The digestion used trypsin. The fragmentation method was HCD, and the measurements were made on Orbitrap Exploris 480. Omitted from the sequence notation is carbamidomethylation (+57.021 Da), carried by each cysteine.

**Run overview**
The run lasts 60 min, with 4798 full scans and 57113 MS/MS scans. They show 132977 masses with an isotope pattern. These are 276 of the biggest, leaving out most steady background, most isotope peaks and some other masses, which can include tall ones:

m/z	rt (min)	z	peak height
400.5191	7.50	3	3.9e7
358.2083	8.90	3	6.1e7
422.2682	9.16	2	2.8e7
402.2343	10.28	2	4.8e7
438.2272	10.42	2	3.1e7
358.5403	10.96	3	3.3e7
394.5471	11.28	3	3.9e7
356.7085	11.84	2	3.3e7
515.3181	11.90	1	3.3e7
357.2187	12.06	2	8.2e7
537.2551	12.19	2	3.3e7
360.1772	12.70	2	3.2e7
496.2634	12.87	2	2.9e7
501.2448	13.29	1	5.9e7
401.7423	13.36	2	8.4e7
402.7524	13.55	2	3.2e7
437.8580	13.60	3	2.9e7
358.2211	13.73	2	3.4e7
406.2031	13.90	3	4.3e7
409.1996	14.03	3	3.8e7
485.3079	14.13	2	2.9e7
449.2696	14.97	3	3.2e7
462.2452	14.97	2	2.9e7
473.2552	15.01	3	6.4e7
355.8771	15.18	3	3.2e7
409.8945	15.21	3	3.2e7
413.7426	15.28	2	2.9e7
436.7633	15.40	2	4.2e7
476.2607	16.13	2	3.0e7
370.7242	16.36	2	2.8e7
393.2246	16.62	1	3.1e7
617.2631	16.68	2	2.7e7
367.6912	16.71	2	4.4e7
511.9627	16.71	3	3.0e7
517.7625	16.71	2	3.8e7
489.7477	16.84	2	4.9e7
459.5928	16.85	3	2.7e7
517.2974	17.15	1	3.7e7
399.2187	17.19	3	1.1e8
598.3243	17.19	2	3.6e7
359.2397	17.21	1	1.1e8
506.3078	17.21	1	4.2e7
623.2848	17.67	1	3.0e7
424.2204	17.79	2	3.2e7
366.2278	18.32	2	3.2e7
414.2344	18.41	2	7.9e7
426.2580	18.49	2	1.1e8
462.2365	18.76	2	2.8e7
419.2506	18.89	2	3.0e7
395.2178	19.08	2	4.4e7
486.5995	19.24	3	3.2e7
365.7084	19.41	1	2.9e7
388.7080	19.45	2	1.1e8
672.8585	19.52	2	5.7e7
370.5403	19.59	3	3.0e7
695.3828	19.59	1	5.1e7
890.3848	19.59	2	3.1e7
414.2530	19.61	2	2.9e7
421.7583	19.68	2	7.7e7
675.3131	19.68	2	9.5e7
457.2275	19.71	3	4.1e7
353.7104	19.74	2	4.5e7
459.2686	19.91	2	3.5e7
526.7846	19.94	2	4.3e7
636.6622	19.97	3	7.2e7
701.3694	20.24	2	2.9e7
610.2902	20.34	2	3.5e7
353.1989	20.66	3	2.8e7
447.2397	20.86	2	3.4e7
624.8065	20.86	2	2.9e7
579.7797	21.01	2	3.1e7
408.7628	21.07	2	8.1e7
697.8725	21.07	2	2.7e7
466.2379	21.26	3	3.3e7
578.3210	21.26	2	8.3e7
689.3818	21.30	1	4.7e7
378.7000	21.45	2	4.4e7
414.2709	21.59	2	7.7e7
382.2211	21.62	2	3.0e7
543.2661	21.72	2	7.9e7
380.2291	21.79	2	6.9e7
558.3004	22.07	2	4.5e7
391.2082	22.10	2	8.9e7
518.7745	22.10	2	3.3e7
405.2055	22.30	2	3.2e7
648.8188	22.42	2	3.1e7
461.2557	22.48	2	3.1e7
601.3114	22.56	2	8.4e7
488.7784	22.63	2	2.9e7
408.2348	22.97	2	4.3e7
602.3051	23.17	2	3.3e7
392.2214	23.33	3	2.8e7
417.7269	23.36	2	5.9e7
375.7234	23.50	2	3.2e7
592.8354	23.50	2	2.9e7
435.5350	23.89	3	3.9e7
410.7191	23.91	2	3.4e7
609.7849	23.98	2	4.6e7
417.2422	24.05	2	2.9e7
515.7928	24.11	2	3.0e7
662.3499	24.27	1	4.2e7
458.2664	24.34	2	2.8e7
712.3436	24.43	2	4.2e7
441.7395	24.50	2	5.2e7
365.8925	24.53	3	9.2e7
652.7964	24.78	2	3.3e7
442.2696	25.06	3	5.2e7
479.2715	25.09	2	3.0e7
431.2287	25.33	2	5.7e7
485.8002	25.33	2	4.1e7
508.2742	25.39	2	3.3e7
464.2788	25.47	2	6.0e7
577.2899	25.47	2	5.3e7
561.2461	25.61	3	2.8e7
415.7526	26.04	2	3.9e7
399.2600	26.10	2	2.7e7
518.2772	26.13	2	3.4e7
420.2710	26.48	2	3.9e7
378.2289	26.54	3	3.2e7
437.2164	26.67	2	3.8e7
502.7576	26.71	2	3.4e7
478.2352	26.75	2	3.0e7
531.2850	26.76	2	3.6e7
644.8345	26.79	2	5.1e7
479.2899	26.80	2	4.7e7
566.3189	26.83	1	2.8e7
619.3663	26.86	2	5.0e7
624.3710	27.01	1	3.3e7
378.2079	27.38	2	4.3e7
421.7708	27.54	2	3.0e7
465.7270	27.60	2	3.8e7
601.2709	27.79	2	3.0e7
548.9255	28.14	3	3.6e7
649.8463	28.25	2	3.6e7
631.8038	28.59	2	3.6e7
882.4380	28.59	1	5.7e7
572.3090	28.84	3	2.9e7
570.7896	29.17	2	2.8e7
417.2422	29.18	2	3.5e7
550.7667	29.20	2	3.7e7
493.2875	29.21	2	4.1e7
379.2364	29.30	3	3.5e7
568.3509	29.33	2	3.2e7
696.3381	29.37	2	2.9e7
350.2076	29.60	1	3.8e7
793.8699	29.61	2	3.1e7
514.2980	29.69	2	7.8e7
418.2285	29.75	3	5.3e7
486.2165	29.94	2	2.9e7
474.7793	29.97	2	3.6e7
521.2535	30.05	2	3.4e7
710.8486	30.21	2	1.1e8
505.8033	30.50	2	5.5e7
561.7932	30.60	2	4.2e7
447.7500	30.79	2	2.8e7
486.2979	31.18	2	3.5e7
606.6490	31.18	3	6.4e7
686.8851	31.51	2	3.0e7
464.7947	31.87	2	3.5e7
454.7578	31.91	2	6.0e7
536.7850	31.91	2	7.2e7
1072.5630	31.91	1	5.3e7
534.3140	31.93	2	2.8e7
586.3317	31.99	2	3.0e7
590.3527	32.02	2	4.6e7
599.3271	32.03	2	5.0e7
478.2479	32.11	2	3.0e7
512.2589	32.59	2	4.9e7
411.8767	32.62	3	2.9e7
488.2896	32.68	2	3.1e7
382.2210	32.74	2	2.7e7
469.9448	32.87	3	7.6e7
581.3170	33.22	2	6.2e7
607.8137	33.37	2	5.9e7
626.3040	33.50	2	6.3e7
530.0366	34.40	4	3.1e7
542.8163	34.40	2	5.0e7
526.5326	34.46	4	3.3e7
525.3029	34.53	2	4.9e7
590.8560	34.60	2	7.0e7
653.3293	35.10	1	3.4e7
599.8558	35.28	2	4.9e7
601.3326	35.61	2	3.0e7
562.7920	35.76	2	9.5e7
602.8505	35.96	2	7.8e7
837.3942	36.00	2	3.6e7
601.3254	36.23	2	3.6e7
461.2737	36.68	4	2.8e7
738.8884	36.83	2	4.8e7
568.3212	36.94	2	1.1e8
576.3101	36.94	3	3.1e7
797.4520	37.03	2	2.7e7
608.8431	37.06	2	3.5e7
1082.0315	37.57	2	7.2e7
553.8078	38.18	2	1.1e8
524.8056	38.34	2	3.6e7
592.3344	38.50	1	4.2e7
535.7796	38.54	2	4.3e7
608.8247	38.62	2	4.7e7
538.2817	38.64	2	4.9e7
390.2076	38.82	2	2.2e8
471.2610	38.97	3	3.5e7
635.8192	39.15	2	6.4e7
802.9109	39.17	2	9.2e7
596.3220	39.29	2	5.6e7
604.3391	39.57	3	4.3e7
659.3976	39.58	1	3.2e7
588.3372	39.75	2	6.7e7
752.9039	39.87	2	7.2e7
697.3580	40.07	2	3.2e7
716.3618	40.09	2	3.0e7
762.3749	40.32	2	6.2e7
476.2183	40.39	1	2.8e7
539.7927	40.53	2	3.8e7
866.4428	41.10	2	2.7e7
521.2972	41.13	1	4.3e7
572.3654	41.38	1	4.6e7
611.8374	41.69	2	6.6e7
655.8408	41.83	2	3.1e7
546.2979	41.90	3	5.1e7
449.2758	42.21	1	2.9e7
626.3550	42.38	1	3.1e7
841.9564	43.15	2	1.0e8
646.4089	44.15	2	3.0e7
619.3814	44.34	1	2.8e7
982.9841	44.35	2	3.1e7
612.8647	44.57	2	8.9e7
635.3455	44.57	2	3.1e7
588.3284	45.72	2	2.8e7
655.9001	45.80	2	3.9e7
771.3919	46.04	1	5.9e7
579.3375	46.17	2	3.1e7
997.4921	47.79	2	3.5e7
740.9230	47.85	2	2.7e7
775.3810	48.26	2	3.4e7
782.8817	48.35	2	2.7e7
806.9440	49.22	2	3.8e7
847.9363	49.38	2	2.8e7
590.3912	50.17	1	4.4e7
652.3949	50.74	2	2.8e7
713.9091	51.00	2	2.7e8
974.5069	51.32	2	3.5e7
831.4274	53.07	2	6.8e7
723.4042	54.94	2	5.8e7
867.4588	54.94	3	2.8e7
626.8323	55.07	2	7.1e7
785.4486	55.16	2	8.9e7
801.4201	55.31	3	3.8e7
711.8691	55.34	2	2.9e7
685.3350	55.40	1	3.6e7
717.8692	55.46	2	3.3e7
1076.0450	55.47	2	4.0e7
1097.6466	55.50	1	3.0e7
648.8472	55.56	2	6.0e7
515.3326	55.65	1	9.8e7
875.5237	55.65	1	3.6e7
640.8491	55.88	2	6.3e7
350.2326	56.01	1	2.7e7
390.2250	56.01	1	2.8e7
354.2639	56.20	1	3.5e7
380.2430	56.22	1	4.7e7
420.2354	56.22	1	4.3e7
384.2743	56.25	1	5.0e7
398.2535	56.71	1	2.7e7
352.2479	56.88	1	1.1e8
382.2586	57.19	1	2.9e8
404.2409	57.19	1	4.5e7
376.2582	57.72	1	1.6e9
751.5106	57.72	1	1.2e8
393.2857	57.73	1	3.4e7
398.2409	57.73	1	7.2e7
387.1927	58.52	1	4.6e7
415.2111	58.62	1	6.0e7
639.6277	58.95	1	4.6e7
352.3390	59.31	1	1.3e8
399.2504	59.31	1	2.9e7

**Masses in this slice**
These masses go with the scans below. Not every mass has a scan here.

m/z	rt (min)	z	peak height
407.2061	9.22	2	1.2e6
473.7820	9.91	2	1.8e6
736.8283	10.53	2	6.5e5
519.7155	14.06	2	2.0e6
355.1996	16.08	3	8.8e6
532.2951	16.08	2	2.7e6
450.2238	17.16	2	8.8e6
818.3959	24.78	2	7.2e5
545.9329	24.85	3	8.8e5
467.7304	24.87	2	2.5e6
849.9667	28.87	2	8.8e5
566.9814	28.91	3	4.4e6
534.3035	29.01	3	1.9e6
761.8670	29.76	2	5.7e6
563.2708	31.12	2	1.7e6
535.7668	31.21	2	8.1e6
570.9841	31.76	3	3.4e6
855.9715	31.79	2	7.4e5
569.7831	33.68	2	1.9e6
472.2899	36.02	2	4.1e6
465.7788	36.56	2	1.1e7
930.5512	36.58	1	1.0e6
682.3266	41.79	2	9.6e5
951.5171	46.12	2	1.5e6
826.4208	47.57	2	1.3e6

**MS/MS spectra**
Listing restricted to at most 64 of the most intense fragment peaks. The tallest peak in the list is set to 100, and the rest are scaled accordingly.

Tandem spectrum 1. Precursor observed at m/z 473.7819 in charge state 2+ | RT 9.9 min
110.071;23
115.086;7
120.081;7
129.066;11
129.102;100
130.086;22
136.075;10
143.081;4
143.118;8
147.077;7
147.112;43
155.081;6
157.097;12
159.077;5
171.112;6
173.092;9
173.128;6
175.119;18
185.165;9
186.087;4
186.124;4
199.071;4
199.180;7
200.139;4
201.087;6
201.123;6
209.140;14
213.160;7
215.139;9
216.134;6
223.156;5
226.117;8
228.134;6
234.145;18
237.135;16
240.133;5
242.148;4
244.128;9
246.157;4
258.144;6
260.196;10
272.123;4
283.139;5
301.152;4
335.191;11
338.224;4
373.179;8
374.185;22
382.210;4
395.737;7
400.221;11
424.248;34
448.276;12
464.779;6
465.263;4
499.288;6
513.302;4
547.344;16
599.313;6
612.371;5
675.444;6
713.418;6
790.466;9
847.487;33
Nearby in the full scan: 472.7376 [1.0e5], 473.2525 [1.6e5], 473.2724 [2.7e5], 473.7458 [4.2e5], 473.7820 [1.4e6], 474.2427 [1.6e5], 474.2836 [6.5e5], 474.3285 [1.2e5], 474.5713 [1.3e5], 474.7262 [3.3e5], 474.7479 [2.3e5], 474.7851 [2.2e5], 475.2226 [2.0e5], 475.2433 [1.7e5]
Explained peaks:
ion	m/z
a2	129.102
y1	147.112
y8++	424.248
y8	847.487
y1-NH3	130.086
y2	234.145
y5	547.344
y4	448.276
b2	157.097
y3	335.191
b4	400.221
a3	244.128
int LT	215.139
y7	790.466
int VL-CO	185.165
int VL	213.160
y7++	395.737
b5	499.288
y6	675.444
y2-H2O	216.134
prec-H2O++	464.779
b7	713.418
b6	612.371
y6++	338.224
b3	272.123
b4-H2O	382.210
int GDK	301.152
Proposed peptide: VGDKVLTSK - 99%

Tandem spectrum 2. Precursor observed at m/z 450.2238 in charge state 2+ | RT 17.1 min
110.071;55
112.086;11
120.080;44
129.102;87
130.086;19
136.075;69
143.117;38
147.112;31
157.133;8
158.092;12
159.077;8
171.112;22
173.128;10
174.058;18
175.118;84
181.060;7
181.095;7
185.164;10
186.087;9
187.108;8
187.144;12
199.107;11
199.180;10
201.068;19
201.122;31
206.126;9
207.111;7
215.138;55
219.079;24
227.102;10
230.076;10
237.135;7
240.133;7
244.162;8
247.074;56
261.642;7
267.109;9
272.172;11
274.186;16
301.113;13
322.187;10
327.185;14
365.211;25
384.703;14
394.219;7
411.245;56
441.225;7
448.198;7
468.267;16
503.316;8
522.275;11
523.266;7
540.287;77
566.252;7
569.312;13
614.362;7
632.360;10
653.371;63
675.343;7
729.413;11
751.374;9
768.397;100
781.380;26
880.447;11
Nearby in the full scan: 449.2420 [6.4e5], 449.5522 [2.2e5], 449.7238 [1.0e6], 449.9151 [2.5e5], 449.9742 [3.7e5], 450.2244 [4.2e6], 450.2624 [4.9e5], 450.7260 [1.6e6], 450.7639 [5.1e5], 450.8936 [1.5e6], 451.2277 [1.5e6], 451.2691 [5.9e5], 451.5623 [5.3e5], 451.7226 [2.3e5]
Explained peaks:
ion	m/z
y6	768.397
y1	175.118
y4	540.287
y5	653.371
b2	247.074
y3	411.245
H immonium	110.071
a2	219.079
y2	274.186
y5++	327.185
y6++	384.703
y1-NH3	158.092
y4-H2O	522.275
R-NH3 immonium	112.086
int EH	267.109
y6-NH3	751.374
y4-H2O++	261.642
int HV	237.135
y3-NH3	394.219
y4-NH3	523.266
Proposed peptide: MDIEHVR - 99%

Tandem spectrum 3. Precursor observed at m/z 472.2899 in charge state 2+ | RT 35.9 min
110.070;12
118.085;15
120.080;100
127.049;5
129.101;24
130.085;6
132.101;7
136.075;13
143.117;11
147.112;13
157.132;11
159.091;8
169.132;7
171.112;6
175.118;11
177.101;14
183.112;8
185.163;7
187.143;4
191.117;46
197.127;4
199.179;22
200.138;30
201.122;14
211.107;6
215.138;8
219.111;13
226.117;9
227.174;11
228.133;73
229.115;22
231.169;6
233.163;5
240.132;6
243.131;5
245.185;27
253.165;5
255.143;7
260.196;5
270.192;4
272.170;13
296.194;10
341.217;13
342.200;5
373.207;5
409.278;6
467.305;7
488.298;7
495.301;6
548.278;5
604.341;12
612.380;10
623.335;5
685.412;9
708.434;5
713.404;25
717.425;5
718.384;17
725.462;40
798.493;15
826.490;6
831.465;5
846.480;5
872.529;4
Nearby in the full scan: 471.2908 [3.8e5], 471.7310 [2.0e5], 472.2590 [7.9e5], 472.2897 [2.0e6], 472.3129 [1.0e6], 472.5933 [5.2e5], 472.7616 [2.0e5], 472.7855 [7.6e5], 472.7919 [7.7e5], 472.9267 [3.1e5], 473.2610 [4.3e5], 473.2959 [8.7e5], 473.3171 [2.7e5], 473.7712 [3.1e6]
Explained peaks:
ion	m/z
F immonium	120.080
a2	191.117
y6	725.462
b6	713.404
a7	798.493
y1	118.085
y3-H2O	341.217
b2	219.111
y5	612.380
a6	685.412
b4	488.298
y2	231.169
b7	826.490
int LRPQ	495.301
y3-NH3	342.200
y6-NH3	708.434
y7	872.529
Proposed peptide: AFLRPQLV - 99%

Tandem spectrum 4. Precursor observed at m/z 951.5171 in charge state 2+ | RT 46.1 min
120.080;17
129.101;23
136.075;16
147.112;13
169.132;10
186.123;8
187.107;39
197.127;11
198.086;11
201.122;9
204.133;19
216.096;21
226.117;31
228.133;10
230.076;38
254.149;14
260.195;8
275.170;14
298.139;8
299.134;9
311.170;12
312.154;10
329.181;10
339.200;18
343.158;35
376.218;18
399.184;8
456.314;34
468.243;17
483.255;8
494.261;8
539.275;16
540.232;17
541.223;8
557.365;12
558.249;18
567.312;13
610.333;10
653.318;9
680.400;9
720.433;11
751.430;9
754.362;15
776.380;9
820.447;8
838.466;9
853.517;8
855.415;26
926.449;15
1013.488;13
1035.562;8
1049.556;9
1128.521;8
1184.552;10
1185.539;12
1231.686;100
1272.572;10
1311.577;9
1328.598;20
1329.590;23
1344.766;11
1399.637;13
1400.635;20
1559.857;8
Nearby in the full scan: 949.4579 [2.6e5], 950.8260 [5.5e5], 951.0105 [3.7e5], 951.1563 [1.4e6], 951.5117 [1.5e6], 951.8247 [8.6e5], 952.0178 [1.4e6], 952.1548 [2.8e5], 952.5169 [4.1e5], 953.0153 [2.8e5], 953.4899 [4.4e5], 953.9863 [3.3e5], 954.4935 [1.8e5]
Explained peaks:
ion	m/z
y11	1231.686
b2	230.076
b3	343.158
y4	456.314
y1-H2O	129.101
b5	558.249
b5-H2O	540.232
Y immonium	136.075
y1	147.112
y5	557.365
int INT-H2O	311.170
y6	720.433
y12	1344.766
int PVD	312.154
int INT	329.181
b6-H2O	653.318
b5-NH3	541.223
y14	1559.857
int PVDS	399.184
y9	1035.562
y2	260.195
Proposed peptide: NDINTLPVDSIYTPVLK - 99%

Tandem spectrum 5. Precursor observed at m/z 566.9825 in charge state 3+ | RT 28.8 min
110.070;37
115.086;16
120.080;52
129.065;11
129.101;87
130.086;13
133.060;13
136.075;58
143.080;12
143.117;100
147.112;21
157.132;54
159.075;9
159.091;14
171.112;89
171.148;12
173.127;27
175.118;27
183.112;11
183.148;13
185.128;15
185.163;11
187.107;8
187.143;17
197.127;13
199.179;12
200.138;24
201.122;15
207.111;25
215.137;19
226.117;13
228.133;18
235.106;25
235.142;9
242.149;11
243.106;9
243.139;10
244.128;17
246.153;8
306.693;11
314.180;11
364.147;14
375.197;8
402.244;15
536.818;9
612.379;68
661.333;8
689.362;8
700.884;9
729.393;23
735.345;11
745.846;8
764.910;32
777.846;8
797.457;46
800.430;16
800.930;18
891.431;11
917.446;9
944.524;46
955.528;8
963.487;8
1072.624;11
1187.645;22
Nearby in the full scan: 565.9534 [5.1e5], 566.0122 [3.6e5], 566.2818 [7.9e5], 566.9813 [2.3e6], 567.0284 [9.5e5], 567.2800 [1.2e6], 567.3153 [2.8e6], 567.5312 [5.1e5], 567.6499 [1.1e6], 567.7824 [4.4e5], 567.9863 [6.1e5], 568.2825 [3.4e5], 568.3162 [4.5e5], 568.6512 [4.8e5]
Explained peaks:
ion	m/z
a2	143.117
b2	171.112
y5	612.379
F immonium	120.080
y8	944.524
y7	797.457
y15++	764.910
y1	175.118
int LN-CO	200.138
y14++	729.393
y10	1187.645
int LN	228.133
y16++ isotope	800.930
int DK	244.128
int AA-CO	115.086
y16++	800.430
y3	402.244
int QP	226.117
int AA	143.080
y9	1072.624
int AG	129.065
y5++	306.693
b3	242.149
y13++	700.884
int AGGG	243.106
y9++	536.818
Proposed peptide: VAAGGGVDKFGQPILNR - 99%

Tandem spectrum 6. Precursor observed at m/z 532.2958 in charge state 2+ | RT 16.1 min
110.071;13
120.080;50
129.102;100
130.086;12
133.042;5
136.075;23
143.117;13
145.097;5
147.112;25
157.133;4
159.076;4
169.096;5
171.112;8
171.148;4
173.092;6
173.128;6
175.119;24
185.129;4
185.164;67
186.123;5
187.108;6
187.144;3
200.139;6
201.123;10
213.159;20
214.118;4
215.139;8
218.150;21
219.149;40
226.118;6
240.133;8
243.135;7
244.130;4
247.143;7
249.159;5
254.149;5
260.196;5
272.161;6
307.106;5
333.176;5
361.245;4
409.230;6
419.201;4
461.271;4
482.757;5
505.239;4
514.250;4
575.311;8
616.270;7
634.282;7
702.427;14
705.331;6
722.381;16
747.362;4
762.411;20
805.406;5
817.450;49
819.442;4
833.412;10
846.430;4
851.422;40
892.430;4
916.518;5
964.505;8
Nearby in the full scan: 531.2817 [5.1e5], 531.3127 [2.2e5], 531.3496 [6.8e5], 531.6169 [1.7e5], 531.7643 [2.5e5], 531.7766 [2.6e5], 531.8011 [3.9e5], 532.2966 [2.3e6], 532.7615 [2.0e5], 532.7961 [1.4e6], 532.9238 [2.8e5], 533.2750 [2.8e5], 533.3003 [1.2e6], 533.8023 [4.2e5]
Explained peaks:
ion	m/z
y1-H2O	129.102
a2	185.164
F immonium	120.080
y7	851.422
y1	147.112
y2	218.150
b2	213.159
y6	722.381
y1-NH3	130.086
y2-NH3	201.123
y7-H2O	833.412
y5	575.311
y8	964.505
y2-H2O	200.139
y8++	482.757
y3	333.176
y4	461.271
b7	846.430
int FNKD	505.239
Proposed peptide: VIEFNKDAK - 99%

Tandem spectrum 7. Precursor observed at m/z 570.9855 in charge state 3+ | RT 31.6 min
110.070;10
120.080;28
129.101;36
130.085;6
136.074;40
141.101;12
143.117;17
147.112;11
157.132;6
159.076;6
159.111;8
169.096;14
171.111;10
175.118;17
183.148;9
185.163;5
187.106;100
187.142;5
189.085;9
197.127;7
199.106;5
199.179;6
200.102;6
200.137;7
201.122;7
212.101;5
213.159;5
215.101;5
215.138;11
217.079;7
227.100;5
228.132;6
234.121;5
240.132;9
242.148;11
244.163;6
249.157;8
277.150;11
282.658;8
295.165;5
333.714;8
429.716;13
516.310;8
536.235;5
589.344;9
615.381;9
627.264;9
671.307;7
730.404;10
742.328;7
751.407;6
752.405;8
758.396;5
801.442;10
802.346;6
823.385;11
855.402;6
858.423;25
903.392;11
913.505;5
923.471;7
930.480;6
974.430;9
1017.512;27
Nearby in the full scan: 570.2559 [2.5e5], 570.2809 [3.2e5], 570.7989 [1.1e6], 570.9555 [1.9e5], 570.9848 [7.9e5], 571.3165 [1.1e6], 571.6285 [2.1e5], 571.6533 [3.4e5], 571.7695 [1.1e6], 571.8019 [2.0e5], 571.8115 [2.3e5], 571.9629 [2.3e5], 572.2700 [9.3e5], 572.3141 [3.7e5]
Explained peaks:
ion	m/z
y9	1017.512
y1	175.118
b2	242.148
y6	730.404
y7	801.442
y5	615.381
y4	516.310
b5-NH3++	282.658
y8	930.480
Proposed peptide: IQKNPISEADVEIVR - 90%

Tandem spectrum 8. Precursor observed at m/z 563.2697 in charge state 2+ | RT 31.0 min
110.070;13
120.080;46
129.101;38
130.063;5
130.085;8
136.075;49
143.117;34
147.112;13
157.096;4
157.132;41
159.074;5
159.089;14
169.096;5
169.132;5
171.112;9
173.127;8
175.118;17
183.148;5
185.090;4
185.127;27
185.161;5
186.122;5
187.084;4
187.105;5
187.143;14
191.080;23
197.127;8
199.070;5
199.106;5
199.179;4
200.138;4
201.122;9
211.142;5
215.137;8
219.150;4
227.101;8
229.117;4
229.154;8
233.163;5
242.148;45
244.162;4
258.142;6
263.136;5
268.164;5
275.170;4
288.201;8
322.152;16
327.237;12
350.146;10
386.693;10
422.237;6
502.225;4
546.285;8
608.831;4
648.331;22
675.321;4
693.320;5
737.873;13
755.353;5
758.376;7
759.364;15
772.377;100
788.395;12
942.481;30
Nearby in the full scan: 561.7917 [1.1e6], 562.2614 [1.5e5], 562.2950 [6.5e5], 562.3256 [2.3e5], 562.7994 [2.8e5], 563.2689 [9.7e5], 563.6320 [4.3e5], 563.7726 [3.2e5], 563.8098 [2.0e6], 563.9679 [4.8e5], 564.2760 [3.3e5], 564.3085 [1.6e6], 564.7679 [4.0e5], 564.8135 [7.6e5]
Explained peaks:
ion	m/z
Y immonium	136.075
F immonium	120.080
y1-H2O	129.101
y5	648.331
a2	322.152
y6-NH3	759.364
W immonium	159.089
y1	147.112
b2	350.146
y1-NH3	130.085
y6-H2O	758.376
y2-NH3	258.142
y3	422.237
int QPEF	502.225
y2	275.170
Proposed peptide: YWQPEFQK - 90%

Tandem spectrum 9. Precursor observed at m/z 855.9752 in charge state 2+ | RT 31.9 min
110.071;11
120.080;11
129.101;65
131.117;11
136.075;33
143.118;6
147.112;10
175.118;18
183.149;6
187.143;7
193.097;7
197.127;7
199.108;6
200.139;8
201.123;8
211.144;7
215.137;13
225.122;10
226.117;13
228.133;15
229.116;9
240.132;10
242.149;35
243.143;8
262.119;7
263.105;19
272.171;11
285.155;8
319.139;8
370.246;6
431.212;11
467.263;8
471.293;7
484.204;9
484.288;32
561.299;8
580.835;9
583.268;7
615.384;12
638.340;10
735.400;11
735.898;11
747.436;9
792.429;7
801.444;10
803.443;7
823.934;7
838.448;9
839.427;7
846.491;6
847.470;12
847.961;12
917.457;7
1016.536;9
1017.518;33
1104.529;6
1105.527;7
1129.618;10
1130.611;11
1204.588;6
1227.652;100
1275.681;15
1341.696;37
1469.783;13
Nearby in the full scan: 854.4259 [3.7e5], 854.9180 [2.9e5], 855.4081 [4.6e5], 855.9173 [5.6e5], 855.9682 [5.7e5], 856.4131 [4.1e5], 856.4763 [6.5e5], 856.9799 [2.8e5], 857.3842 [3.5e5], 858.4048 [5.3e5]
The same neutral mass as scan 7, in a different charge state and at about the same time. Shared peaks include that scan's b2, y1, y5, y7 and y9.
Explained peaks:
ion	m/z
y11	1227.652
y12	1341.696
b2	242.149
y9	1017.518
b4	484.288
y1	175.118
y13	1469.783
y5	615.384
y13++ isotope	735.898
y10	1130.611
y13++	735.400
b2-NH3	225.122
y7	801.444
int VE	229.116
int IS	201.123
b4-NH3	467.263
int KN	243.143
int PI	211.144
int PI-CO	183.149
b3	370.246
Proposed peptide: IQKNPISEADVEIVR - 99%

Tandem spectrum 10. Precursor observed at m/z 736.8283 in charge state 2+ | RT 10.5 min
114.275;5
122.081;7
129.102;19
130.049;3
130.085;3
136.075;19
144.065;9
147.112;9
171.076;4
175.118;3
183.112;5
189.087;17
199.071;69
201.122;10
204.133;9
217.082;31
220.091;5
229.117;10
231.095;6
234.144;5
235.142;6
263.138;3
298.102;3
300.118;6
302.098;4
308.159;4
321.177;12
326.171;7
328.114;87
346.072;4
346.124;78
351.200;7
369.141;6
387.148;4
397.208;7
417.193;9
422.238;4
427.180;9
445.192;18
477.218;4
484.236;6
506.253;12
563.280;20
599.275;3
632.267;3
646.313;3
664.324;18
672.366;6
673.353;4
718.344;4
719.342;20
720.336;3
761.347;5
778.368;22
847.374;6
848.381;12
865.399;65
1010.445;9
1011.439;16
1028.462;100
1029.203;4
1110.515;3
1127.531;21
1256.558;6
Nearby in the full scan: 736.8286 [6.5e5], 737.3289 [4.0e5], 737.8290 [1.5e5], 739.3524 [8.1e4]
Explained peaks:
ion	m/z
y10	1028.462
b3-H2O	328.114
b3	346.124
b2-H2O	199.071
y9	865.399
b2	217.082
y8	778.368
y11	1127.531
y6	563.280
y1-H2O	129.102
Y immonium	136.075
y7	664.324
b4	445.192
a2	189.087
y10-NH3	1011.439
y5	506.253
y9-NH3	848.381
y3	321.177
int EV-CO	201.122
int EV	229.117
y10-H2O	1010.445
y1	147.112
b4-H2O	427.180
int VY-CO	235.142
int TE	231.095
y8-NH3	761.347
y2	234.144
int VY	263.138
y7-H2O	646.313
y1-NH3	130.085
Proposed peptide: DTEVYSNTGGQSSK - 99%

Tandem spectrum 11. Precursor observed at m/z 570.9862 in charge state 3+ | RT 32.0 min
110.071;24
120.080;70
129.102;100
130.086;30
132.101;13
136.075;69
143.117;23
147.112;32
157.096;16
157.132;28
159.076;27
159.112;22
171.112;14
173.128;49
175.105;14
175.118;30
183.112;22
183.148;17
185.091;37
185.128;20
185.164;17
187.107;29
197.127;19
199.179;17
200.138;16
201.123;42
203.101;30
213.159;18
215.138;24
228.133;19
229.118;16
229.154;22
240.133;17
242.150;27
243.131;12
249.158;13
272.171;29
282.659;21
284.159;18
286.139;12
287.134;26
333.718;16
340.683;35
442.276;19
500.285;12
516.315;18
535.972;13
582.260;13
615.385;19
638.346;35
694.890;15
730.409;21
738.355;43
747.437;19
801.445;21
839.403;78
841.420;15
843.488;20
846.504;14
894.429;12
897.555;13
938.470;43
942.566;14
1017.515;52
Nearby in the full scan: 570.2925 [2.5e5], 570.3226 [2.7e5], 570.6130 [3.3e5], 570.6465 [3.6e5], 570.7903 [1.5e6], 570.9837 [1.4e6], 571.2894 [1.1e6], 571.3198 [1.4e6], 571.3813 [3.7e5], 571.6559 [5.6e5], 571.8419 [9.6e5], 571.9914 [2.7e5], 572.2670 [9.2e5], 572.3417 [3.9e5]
Same neutral mass as scan 9, at another charge and at about the same time. Recurring here: that scan's b2, y1, y5, y7 and y9.
Explained peaks:
ion	m/z
y9	1017.515
y1	175.118
b2	242.150
y7	801.445
y6	730.409
b5-NH3++	282.659
y5	615.385
y4	516.315
Proposed peptide: IQKNPISEADVEIVR - 90%

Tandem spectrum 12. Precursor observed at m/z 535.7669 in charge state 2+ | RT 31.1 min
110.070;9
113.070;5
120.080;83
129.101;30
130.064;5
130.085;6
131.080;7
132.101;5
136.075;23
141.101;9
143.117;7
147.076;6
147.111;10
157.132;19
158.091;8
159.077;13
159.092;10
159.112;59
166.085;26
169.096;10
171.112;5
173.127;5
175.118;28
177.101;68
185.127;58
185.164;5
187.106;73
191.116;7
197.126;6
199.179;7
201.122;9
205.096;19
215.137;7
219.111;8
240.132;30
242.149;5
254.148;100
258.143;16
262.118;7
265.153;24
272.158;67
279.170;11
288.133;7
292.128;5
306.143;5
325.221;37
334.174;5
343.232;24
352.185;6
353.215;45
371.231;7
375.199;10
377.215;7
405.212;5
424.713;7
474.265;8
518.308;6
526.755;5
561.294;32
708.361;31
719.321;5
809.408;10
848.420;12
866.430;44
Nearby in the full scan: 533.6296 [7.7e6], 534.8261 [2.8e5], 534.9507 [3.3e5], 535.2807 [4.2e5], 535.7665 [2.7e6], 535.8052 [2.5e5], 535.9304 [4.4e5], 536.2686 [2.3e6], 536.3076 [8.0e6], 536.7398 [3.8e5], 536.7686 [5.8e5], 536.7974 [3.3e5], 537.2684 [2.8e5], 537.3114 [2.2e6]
Explained peaks:
ion	m/z
F immonium	120.080
a2	177.101
y8	866.430
y5	561.294
y6	708.361
int SVA-H2O	240.132
y1	175.118
b2	205.096
int SVA	258.143
y8-H2O	848.420
y7	809.408
y3	375.199
y4	474.265
y1-NH3	158.091
b3	262.118
int FGT-H2O	288.133
y8-H2O++	424.713
int FGT	306.143
prec-H2O++	526.755
y7++	405.212
int FSV	334.174
Proposed peptide: GFGTFSVAER - 99%

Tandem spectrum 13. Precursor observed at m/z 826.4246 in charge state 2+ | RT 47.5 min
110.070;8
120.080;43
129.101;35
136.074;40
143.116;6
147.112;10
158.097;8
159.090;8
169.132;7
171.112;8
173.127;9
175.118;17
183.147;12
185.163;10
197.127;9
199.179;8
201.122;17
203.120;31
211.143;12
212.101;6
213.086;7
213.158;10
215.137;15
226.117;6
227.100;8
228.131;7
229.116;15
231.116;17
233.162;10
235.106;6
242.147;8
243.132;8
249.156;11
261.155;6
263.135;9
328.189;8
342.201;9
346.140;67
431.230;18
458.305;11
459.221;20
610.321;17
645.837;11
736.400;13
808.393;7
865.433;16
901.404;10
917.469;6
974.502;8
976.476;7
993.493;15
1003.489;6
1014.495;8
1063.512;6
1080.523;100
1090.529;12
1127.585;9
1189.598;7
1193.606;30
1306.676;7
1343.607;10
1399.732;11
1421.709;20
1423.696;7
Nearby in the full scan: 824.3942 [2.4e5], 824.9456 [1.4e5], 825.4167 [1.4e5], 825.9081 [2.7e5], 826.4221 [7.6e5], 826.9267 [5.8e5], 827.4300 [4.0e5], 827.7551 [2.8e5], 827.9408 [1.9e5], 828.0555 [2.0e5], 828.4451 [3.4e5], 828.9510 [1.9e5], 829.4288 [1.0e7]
Explained peaks:
ion	m/z
y9	1080.523
b3	346.140
Y immonium	136.074
a2	203.120
y10	1193.606
b4	459.221
y12	1421.709
a4	431.230
y1	175.118
int IS	201.122
b2	231.116
y7	865.433
y8	993.493
int DL	229.116
y6	736.400
y4	458.305
int IV-CO	185.163
int IV	213.158
int IS-CO	173.127
int DLI	342.201
int VA	171.112
y11	1306.676
y8-NH3	976.476
int VA-CO	143.116
Proposed peptide: MVDLISQEYDIVAR - 99%

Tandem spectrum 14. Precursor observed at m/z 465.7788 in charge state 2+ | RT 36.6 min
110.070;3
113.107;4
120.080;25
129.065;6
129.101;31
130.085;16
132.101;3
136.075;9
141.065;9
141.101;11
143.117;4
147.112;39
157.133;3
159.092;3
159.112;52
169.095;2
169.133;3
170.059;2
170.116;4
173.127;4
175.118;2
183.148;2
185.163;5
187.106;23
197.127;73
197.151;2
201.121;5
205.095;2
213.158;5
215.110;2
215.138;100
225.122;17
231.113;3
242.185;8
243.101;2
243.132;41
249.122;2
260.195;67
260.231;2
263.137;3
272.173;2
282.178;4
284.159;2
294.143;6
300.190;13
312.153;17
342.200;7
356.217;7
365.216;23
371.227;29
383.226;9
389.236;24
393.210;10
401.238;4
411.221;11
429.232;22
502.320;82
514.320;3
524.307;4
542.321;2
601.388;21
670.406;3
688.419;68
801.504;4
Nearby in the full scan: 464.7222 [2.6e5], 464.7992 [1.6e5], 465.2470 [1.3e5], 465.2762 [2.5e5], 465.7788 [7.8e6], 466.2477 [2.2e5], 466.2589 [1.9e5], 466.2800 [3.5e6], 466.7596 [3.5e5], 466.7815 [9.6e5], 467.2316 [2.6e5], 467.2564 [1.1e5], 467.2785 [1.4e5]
Explained peaks:
ion	m/z
a2	215.138
y4	502.320
y6	688.419
y2	260.195
int SV-CO	159.112
b2	243.132
y1	147.112
y1-H2O	129.101
y3-H2O	371.227
y3	389.236
int SV	187.106
b4	429.232
y5	601.388
b2-H2O	225.122
b3-H2O	312.153
y1-NH3	130.085
int LSV	300.190
b4-H2O	411.221
y2-H2O	242.185
int LEL	356.217
int VLE	342.200
int LS	201.121
int VL-CO	185.163
int VL	213.158
a4	401.238
int LSV-H2O	282.178
y7	801.504
b5-H2O	524.307
int LS-CO	173.127
y6-H2O	670.406
int SV-H2O	169.095
Proposed peptide: ELSVLELK - 99%

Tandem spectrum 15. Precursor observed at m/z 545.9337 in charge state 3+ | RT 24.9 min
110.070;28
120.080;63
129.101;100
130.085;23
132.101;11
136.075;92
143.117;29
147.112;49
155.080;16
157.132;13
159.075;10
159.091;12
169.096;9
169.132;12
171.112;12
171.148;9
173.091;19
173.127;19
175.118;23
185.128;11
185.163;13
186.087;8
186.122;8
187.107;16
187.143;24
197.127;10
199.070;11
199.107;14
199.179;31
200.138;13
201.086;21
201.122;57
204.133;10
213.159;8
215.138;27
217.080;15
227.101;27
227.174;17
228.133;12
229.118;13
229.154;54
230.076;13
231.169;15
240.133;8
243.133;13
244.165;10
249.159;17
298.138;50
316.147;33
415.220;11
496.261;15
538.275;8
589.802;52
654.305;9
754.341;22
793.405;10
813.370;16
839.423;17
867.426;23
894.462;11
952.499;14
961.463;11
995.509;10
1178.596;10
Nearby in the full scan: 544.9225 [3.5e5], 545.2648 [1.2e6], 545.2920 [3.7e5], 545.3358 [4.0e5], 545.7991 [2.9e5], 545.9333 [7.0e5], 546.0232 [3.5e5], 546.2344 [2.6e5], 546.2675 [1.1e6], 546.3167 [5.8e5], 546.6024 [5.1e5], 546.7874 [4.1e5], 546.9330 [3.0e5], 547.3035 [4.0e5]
Explained peaks:
ion	m/z
y1-H2O	129.101
Y immonium	136.075
y10++	589.802
y1	147.112
y1-NH3	130.085
y7	839.423
y8	952.499
b2	230.076
y10	1178.596
y5	654.305
Proposed peptide: NDDIPEIGKENTYK - 90%

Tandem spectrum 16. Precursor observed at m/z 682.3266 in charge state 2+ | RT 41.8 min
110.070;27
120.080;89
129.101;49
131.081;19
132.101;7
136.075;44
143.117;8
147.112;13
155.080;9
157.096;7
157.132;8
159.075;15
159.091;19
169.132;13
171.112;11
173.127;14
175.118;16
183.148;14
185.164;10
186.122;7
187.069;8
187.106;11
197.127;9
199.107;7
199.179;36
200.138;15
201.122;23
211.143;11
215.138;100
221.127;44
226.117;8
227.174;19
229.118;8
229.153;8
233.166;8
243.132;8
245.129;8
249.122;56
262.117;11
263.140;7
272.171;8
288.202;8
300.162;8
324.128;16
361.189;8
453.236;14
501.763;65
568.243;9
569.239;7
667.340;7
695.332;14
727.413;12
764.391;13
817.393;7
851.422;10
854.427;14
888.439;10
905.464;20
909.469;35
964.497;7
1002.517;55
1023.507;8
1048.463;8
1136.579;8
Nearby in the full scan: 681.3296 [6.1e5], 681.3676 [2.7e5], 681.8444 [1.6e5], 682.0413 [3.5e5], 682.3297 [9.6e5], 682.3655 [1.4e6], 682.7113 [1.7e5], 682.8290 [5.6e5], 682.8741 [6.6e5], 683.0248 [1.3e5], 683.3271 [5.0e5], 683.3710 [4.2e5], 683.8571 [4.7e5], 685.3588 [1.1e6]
Explained peaks:
ion	m/z
y2	215.138
F immonium	120.080
H immonium	110.070
a2	131.081
b2	159.075
b8	888.439
y2-H2O	197.127
b9	1048.463
b7	817.393
Proposed peptide: SAFNFIHACTPV - 65%

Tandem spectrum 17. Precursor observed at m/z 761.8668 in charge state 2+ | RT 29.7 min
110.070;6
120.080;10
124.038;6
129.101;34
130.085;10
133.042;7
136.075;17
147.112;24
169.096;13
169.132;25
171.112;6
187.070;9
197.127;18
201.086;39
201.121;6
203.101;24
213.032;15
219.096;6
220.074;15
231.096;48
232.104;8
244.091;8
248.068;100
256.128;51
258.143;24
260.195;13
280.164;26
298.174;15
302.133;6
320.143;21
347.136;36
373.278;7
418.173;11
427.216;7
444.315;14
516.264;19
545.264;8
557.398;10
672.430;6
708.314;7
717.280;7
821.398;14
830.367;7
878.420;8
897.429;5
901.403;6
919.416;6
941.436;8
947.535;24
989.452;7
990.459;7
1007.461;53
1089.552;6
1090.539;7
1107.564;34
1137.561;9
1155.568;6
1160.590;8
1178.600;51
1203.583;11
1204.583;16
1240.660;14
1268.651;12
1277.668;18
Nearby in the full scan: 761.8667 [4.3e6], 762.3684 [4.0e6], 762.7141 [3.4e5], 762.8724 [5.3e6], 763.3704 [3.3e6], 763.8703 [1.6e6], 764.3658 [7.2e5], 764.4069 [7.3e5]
Explained peaks:
ion	m/z
b9	1007.461
y2-H2O	201.086
int PVT-H2O	280.164
y3	320.143
y5	516.264
Y immonium	136.075
b11 isotope	1204.583
int PVT	298.174
b7	821.398
b11	1203.583
b8	878.420
b9-H2O isotope	990.459
b9-H2O	989.452
b6	708.314
int EPVT	427.216
y2	219.096
y3-H2O	302.133
Proposed peptide: KTAEDYLGEPVTEA - 99%

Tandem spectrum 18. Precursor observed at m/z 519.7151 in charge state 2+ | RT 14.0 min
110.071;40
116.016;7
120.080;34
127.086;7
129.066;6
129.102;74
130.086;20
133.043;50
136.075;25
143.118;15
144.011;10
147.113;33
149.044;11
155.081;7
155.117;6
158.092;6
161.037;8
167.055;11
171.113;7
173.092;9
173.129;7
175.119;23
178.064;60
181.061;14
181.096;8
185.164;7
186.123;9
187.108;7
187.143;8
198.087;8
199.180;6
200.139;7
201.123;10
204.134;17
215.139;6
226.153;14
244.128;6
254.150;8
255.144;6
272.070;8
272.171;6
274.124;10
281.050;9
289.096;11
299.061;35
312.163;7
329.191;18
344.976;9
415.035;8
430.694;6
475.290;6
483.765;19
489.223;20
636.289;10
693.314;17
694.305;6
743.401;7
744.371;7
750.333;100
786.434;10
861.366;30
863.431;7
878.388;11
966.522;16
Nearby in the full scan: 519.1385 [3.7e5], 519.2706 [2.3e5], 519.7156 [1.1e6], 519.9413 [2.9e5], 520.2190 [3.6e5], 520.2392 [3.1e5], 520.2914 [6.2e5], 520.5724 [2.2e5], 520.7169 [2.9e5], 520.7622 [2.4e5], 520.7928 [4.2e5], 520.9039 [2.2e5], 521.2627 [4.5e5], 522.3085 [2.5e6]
Explained peaks:
ion	m/z
y7	750.333
a1	133.043
F immonium	120.080
y8-NH3	861.366
y1	175.119
y4	489.223
y3	329.191
y6	693.314
b2	289.096
y8	878.388
y5	636.289
b2-NH3	272.070
y3-NH3	312.163
y2-NH3	255.144
y2	272.171
y1-NH3	158.092
Proposed peptide: CQGGFCGPR - 99%

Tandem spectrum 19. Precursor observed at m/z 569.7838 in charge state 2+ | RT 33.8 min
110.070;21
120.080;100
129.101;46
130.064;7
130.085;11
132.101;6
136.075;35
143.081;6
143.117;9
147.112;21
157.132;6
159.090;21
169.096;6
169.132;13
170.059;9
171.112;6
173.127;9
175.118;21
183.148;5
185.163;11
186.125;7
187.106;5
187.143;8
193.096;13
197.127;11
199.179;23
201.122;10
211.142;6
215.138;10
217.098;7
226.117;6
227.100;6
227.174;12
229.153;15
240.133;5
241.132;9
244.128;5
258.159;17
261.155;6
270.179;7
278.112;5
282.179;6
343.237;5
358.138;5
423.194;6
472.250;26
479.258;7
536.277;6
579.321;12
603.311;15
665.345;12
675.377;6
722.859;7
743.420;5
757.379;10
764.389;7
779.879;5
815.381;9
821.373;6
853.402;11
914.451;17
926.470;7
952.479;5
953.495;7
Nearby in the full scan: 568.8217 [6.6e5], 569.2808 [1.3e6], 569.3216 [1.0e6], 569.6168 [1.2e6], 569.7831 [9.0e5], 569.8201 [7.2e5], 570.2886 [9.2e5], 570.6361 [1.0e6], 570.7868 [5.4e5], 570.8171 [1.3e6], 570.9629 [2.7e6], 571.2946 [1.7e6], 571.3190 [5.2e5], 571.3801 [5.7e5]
Explained peaks:
ion	m/z
y1-H2O	129.101
Y immonium	136.075
y1	147.112
W immonium	159.090
a2	258.159
y5	603.311
y2-NH3	229.153
y1-NH3	130.085
y7	853.402
y8	952.479
Proposed peptide: WVSYPEMVK - 75%

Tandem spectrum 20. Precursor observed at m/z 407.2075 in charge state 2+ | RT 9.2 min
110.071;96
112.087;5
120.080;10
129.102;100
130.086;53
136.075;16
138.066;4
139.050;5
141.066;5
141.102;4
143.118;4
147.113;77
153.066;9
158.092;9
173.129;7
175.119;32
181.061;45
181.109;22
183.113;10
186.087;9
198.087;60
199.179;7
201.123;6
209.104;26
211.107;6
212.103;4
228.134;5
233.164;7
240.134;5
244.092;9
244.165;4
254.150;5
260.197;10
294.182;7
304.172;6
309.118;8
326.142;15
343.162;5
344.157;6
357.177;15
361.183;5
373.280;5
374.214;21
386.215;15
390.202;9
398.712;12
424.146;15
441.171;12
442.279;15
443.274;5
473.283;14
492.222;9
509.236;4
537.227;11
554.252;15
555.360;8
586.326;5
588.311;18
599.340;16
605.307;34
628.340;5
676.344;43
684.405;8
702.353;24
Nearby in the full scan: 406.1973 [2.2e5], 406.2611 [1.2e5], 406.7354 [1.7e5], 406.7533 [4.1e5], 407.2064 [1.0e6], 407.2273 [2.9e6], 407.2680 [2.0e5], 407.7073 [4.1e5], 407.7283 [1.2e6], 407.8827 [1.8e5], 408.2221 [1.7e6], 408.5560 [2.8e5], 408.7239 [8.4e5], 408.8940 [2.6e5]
Explained peaks:
ion	m/z
H immonium	110.071
y6	676.344
y5	605.307
y1	175.119
b2	209.104
a2	181.109
y1-NH3	158.092
y4	492.222
y3-NH3	344.157
R-NH3 immonium	112.087
y3	361.183
Proposed peptide: HALMGER - 99%

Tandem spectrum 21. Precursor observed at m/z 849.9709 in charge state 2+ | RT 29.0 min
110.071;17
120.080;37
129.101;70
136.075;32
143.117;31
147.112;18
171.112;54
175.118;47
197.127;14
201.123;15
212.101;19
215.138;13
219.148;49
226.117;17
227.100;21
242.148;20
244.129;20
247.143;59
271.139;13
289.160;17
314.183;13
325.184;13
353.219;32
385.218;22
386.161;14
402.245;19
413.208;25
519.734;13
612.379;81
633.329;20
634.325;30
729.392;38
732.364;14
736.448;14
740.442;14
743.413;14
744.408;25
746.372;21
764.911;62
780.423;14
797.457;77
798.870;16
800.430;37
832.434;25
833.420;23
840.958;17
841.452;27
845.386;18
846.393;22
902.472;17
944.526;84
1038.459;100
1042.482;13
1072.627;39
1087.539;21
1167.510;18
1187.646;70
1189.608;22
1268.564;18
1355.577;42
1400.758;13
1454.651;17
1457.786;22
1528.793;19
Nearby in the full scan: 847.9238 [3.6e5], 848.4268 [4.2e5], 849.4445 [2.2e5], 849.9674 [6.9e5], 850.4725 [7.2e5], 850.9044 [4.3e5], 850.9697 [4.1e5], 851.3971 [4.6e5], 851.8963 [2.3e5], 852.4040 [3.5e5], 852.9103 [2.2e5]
The same neutral mass as scan 5, at another charge and at about the same time. Shared peaks include scan 5's y5, y7, y8, y9, y10, y14++, y15++ and y16++.
Explained peaks:
ion	m/z
y8	944.526
y5	612.379
y7	797.457
y10	1187.646
y15++	764.911
b2	171.112
y1	175.118
y9	1072.627
y14++	729.392
F immonium	120.080
y16++	800.430
a2	143.117
prec-NH3++	841.452
b6	413.208
y14	1457.786
y3-NH3	385.218
b12	1087.539
b3	242.148
int DK	244.129
y3	402.245
prec-H2O++	840.958
y2	289.160
int QP	226.117
b10	902.472
y6	740.442
int GGGV	271.139
y13	1400.758
Proposed peptide: VAAGGGVDKFGQPILNR - 99%

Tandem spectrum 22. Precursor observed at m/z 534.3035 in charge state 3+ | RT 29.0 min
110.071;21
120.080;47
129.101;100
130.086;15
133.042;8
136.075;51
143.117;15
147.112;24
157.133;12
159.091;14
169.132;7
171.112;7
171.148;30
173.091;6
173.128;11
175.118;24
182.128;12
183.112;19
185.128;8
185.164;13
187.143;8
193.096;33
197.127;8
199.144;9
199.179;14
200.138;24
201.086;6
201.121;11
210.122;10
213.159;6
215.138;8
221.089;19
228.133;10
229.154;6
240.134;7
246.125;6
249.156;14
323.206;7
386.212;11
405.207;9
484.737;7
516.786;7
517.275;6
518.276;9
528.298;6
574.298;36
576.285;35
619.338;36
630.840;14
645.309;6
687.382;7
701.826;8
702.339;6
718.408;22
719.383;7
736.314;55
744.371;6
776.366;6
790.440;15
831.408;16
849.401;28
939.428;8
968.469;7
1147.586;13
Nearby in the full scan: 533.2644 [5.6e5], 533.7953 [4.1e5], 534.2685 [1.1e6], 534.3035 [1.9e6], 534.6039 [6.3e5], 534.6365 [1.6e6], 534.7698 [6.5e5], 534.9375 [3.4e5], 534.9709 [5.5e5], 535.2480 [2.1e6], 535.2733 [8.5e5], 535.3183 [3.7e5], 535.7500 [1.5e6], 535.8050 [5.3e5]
Explained peaks:
ion	m/z
y5	619.338
y10++	574.298
y1	175.118
a2	200.138
y6	718.408
y11++	630.840
y10	1147.586
b2	228.133
b2-H2O	210.122
y3	405.207
b3-H2O	323.206
y12++	687.382
y9++	516.786
prec-H2O+++	528.298
Proposed peptide: QVIIN[+0.9840]GEKVTITER - 95%

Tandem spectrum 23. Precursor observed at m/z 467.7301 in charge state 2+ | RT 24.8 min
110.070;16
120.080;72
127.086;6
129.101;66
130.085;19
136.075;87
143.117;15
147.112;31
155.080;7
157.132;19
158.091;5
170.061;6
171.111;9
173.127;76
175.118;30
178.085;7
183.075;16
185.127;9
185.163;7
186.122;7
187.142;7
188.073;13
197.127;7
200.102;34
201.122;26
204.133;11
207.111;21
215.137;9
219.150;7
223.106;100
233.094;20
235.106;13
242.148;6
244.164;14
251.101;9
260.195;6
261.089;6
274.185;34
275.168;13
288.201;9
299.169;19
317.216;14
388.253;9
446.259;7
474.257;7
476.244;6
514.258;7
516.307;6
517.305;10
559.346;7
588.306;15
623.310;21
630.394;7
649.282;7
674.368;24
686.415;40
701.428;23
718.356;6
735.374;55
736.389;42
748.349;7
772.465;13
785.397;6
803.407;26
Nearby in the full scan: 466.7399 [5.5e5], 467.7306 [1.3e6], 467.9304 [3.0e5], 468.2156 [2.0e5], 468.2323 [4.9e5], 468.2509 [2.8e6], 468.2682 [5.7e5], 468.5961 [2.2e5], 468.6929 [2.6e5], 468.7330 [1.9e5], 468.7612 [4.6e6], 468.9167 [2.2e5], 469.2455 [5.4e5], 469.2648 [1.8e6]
Explained peaks:
ion	m/z
y1-H2O	129.101
y1	147.112
y7	803.407
y6	674.368
a2	233.094
y1-NH3	130.085
y3	317.216
y5	559.346
y4	446.259
b2	261.089
y7-H2O	785.397
y2	260.195
Proposed peptide: MEDLEGLK - 90%

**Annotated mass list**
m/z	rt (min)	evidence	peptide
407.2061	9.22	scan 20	HALMGER
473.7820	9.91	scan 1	VGDKVLTSK
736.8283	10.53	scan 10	DTEVYSNTGGQSSK
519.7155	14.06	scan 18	CQGGFCGPR
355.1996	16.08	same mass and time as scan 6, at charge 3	VIEFNKDAK
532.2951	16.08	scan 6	VIEFNKDAK
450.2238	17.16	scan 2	MDIEHVR
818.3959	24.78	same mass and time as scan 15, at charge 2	NDDIPEIGKENTYK
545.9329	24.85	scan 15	NDDIPEIGKENTYK
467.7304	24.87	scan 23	MEDLEGLK
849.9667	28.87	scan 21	VAAGGGVDKFGQPILNR
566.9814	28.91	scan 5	VAAGGGVDKFGQPILNR
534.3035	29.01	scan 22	QVIIN[+0.9840]GEKVTITER
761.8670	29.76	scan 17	KTAEDYLGEPVTEA
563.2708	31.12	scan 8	YWQPEFQK
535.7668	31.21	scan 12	GFGTFSVAER
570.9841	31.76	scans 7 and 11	IQKNPISEADVEIVR
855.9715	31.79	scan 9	IQKNPISEADVEIVR
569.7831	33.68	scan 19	WVSYPEMVK (uncertain)
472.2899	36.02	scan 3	AFLRPQLV
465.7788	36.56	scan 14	ELSVLELK
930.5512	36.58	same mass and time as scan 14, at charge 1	ELSVLELK
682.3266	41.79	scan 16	SAFNFIHACTPV (uncertain)
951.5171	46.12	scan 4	NDINTLPVDSIYTPVLK
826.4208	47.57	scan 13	MVDLISQEYDIVAR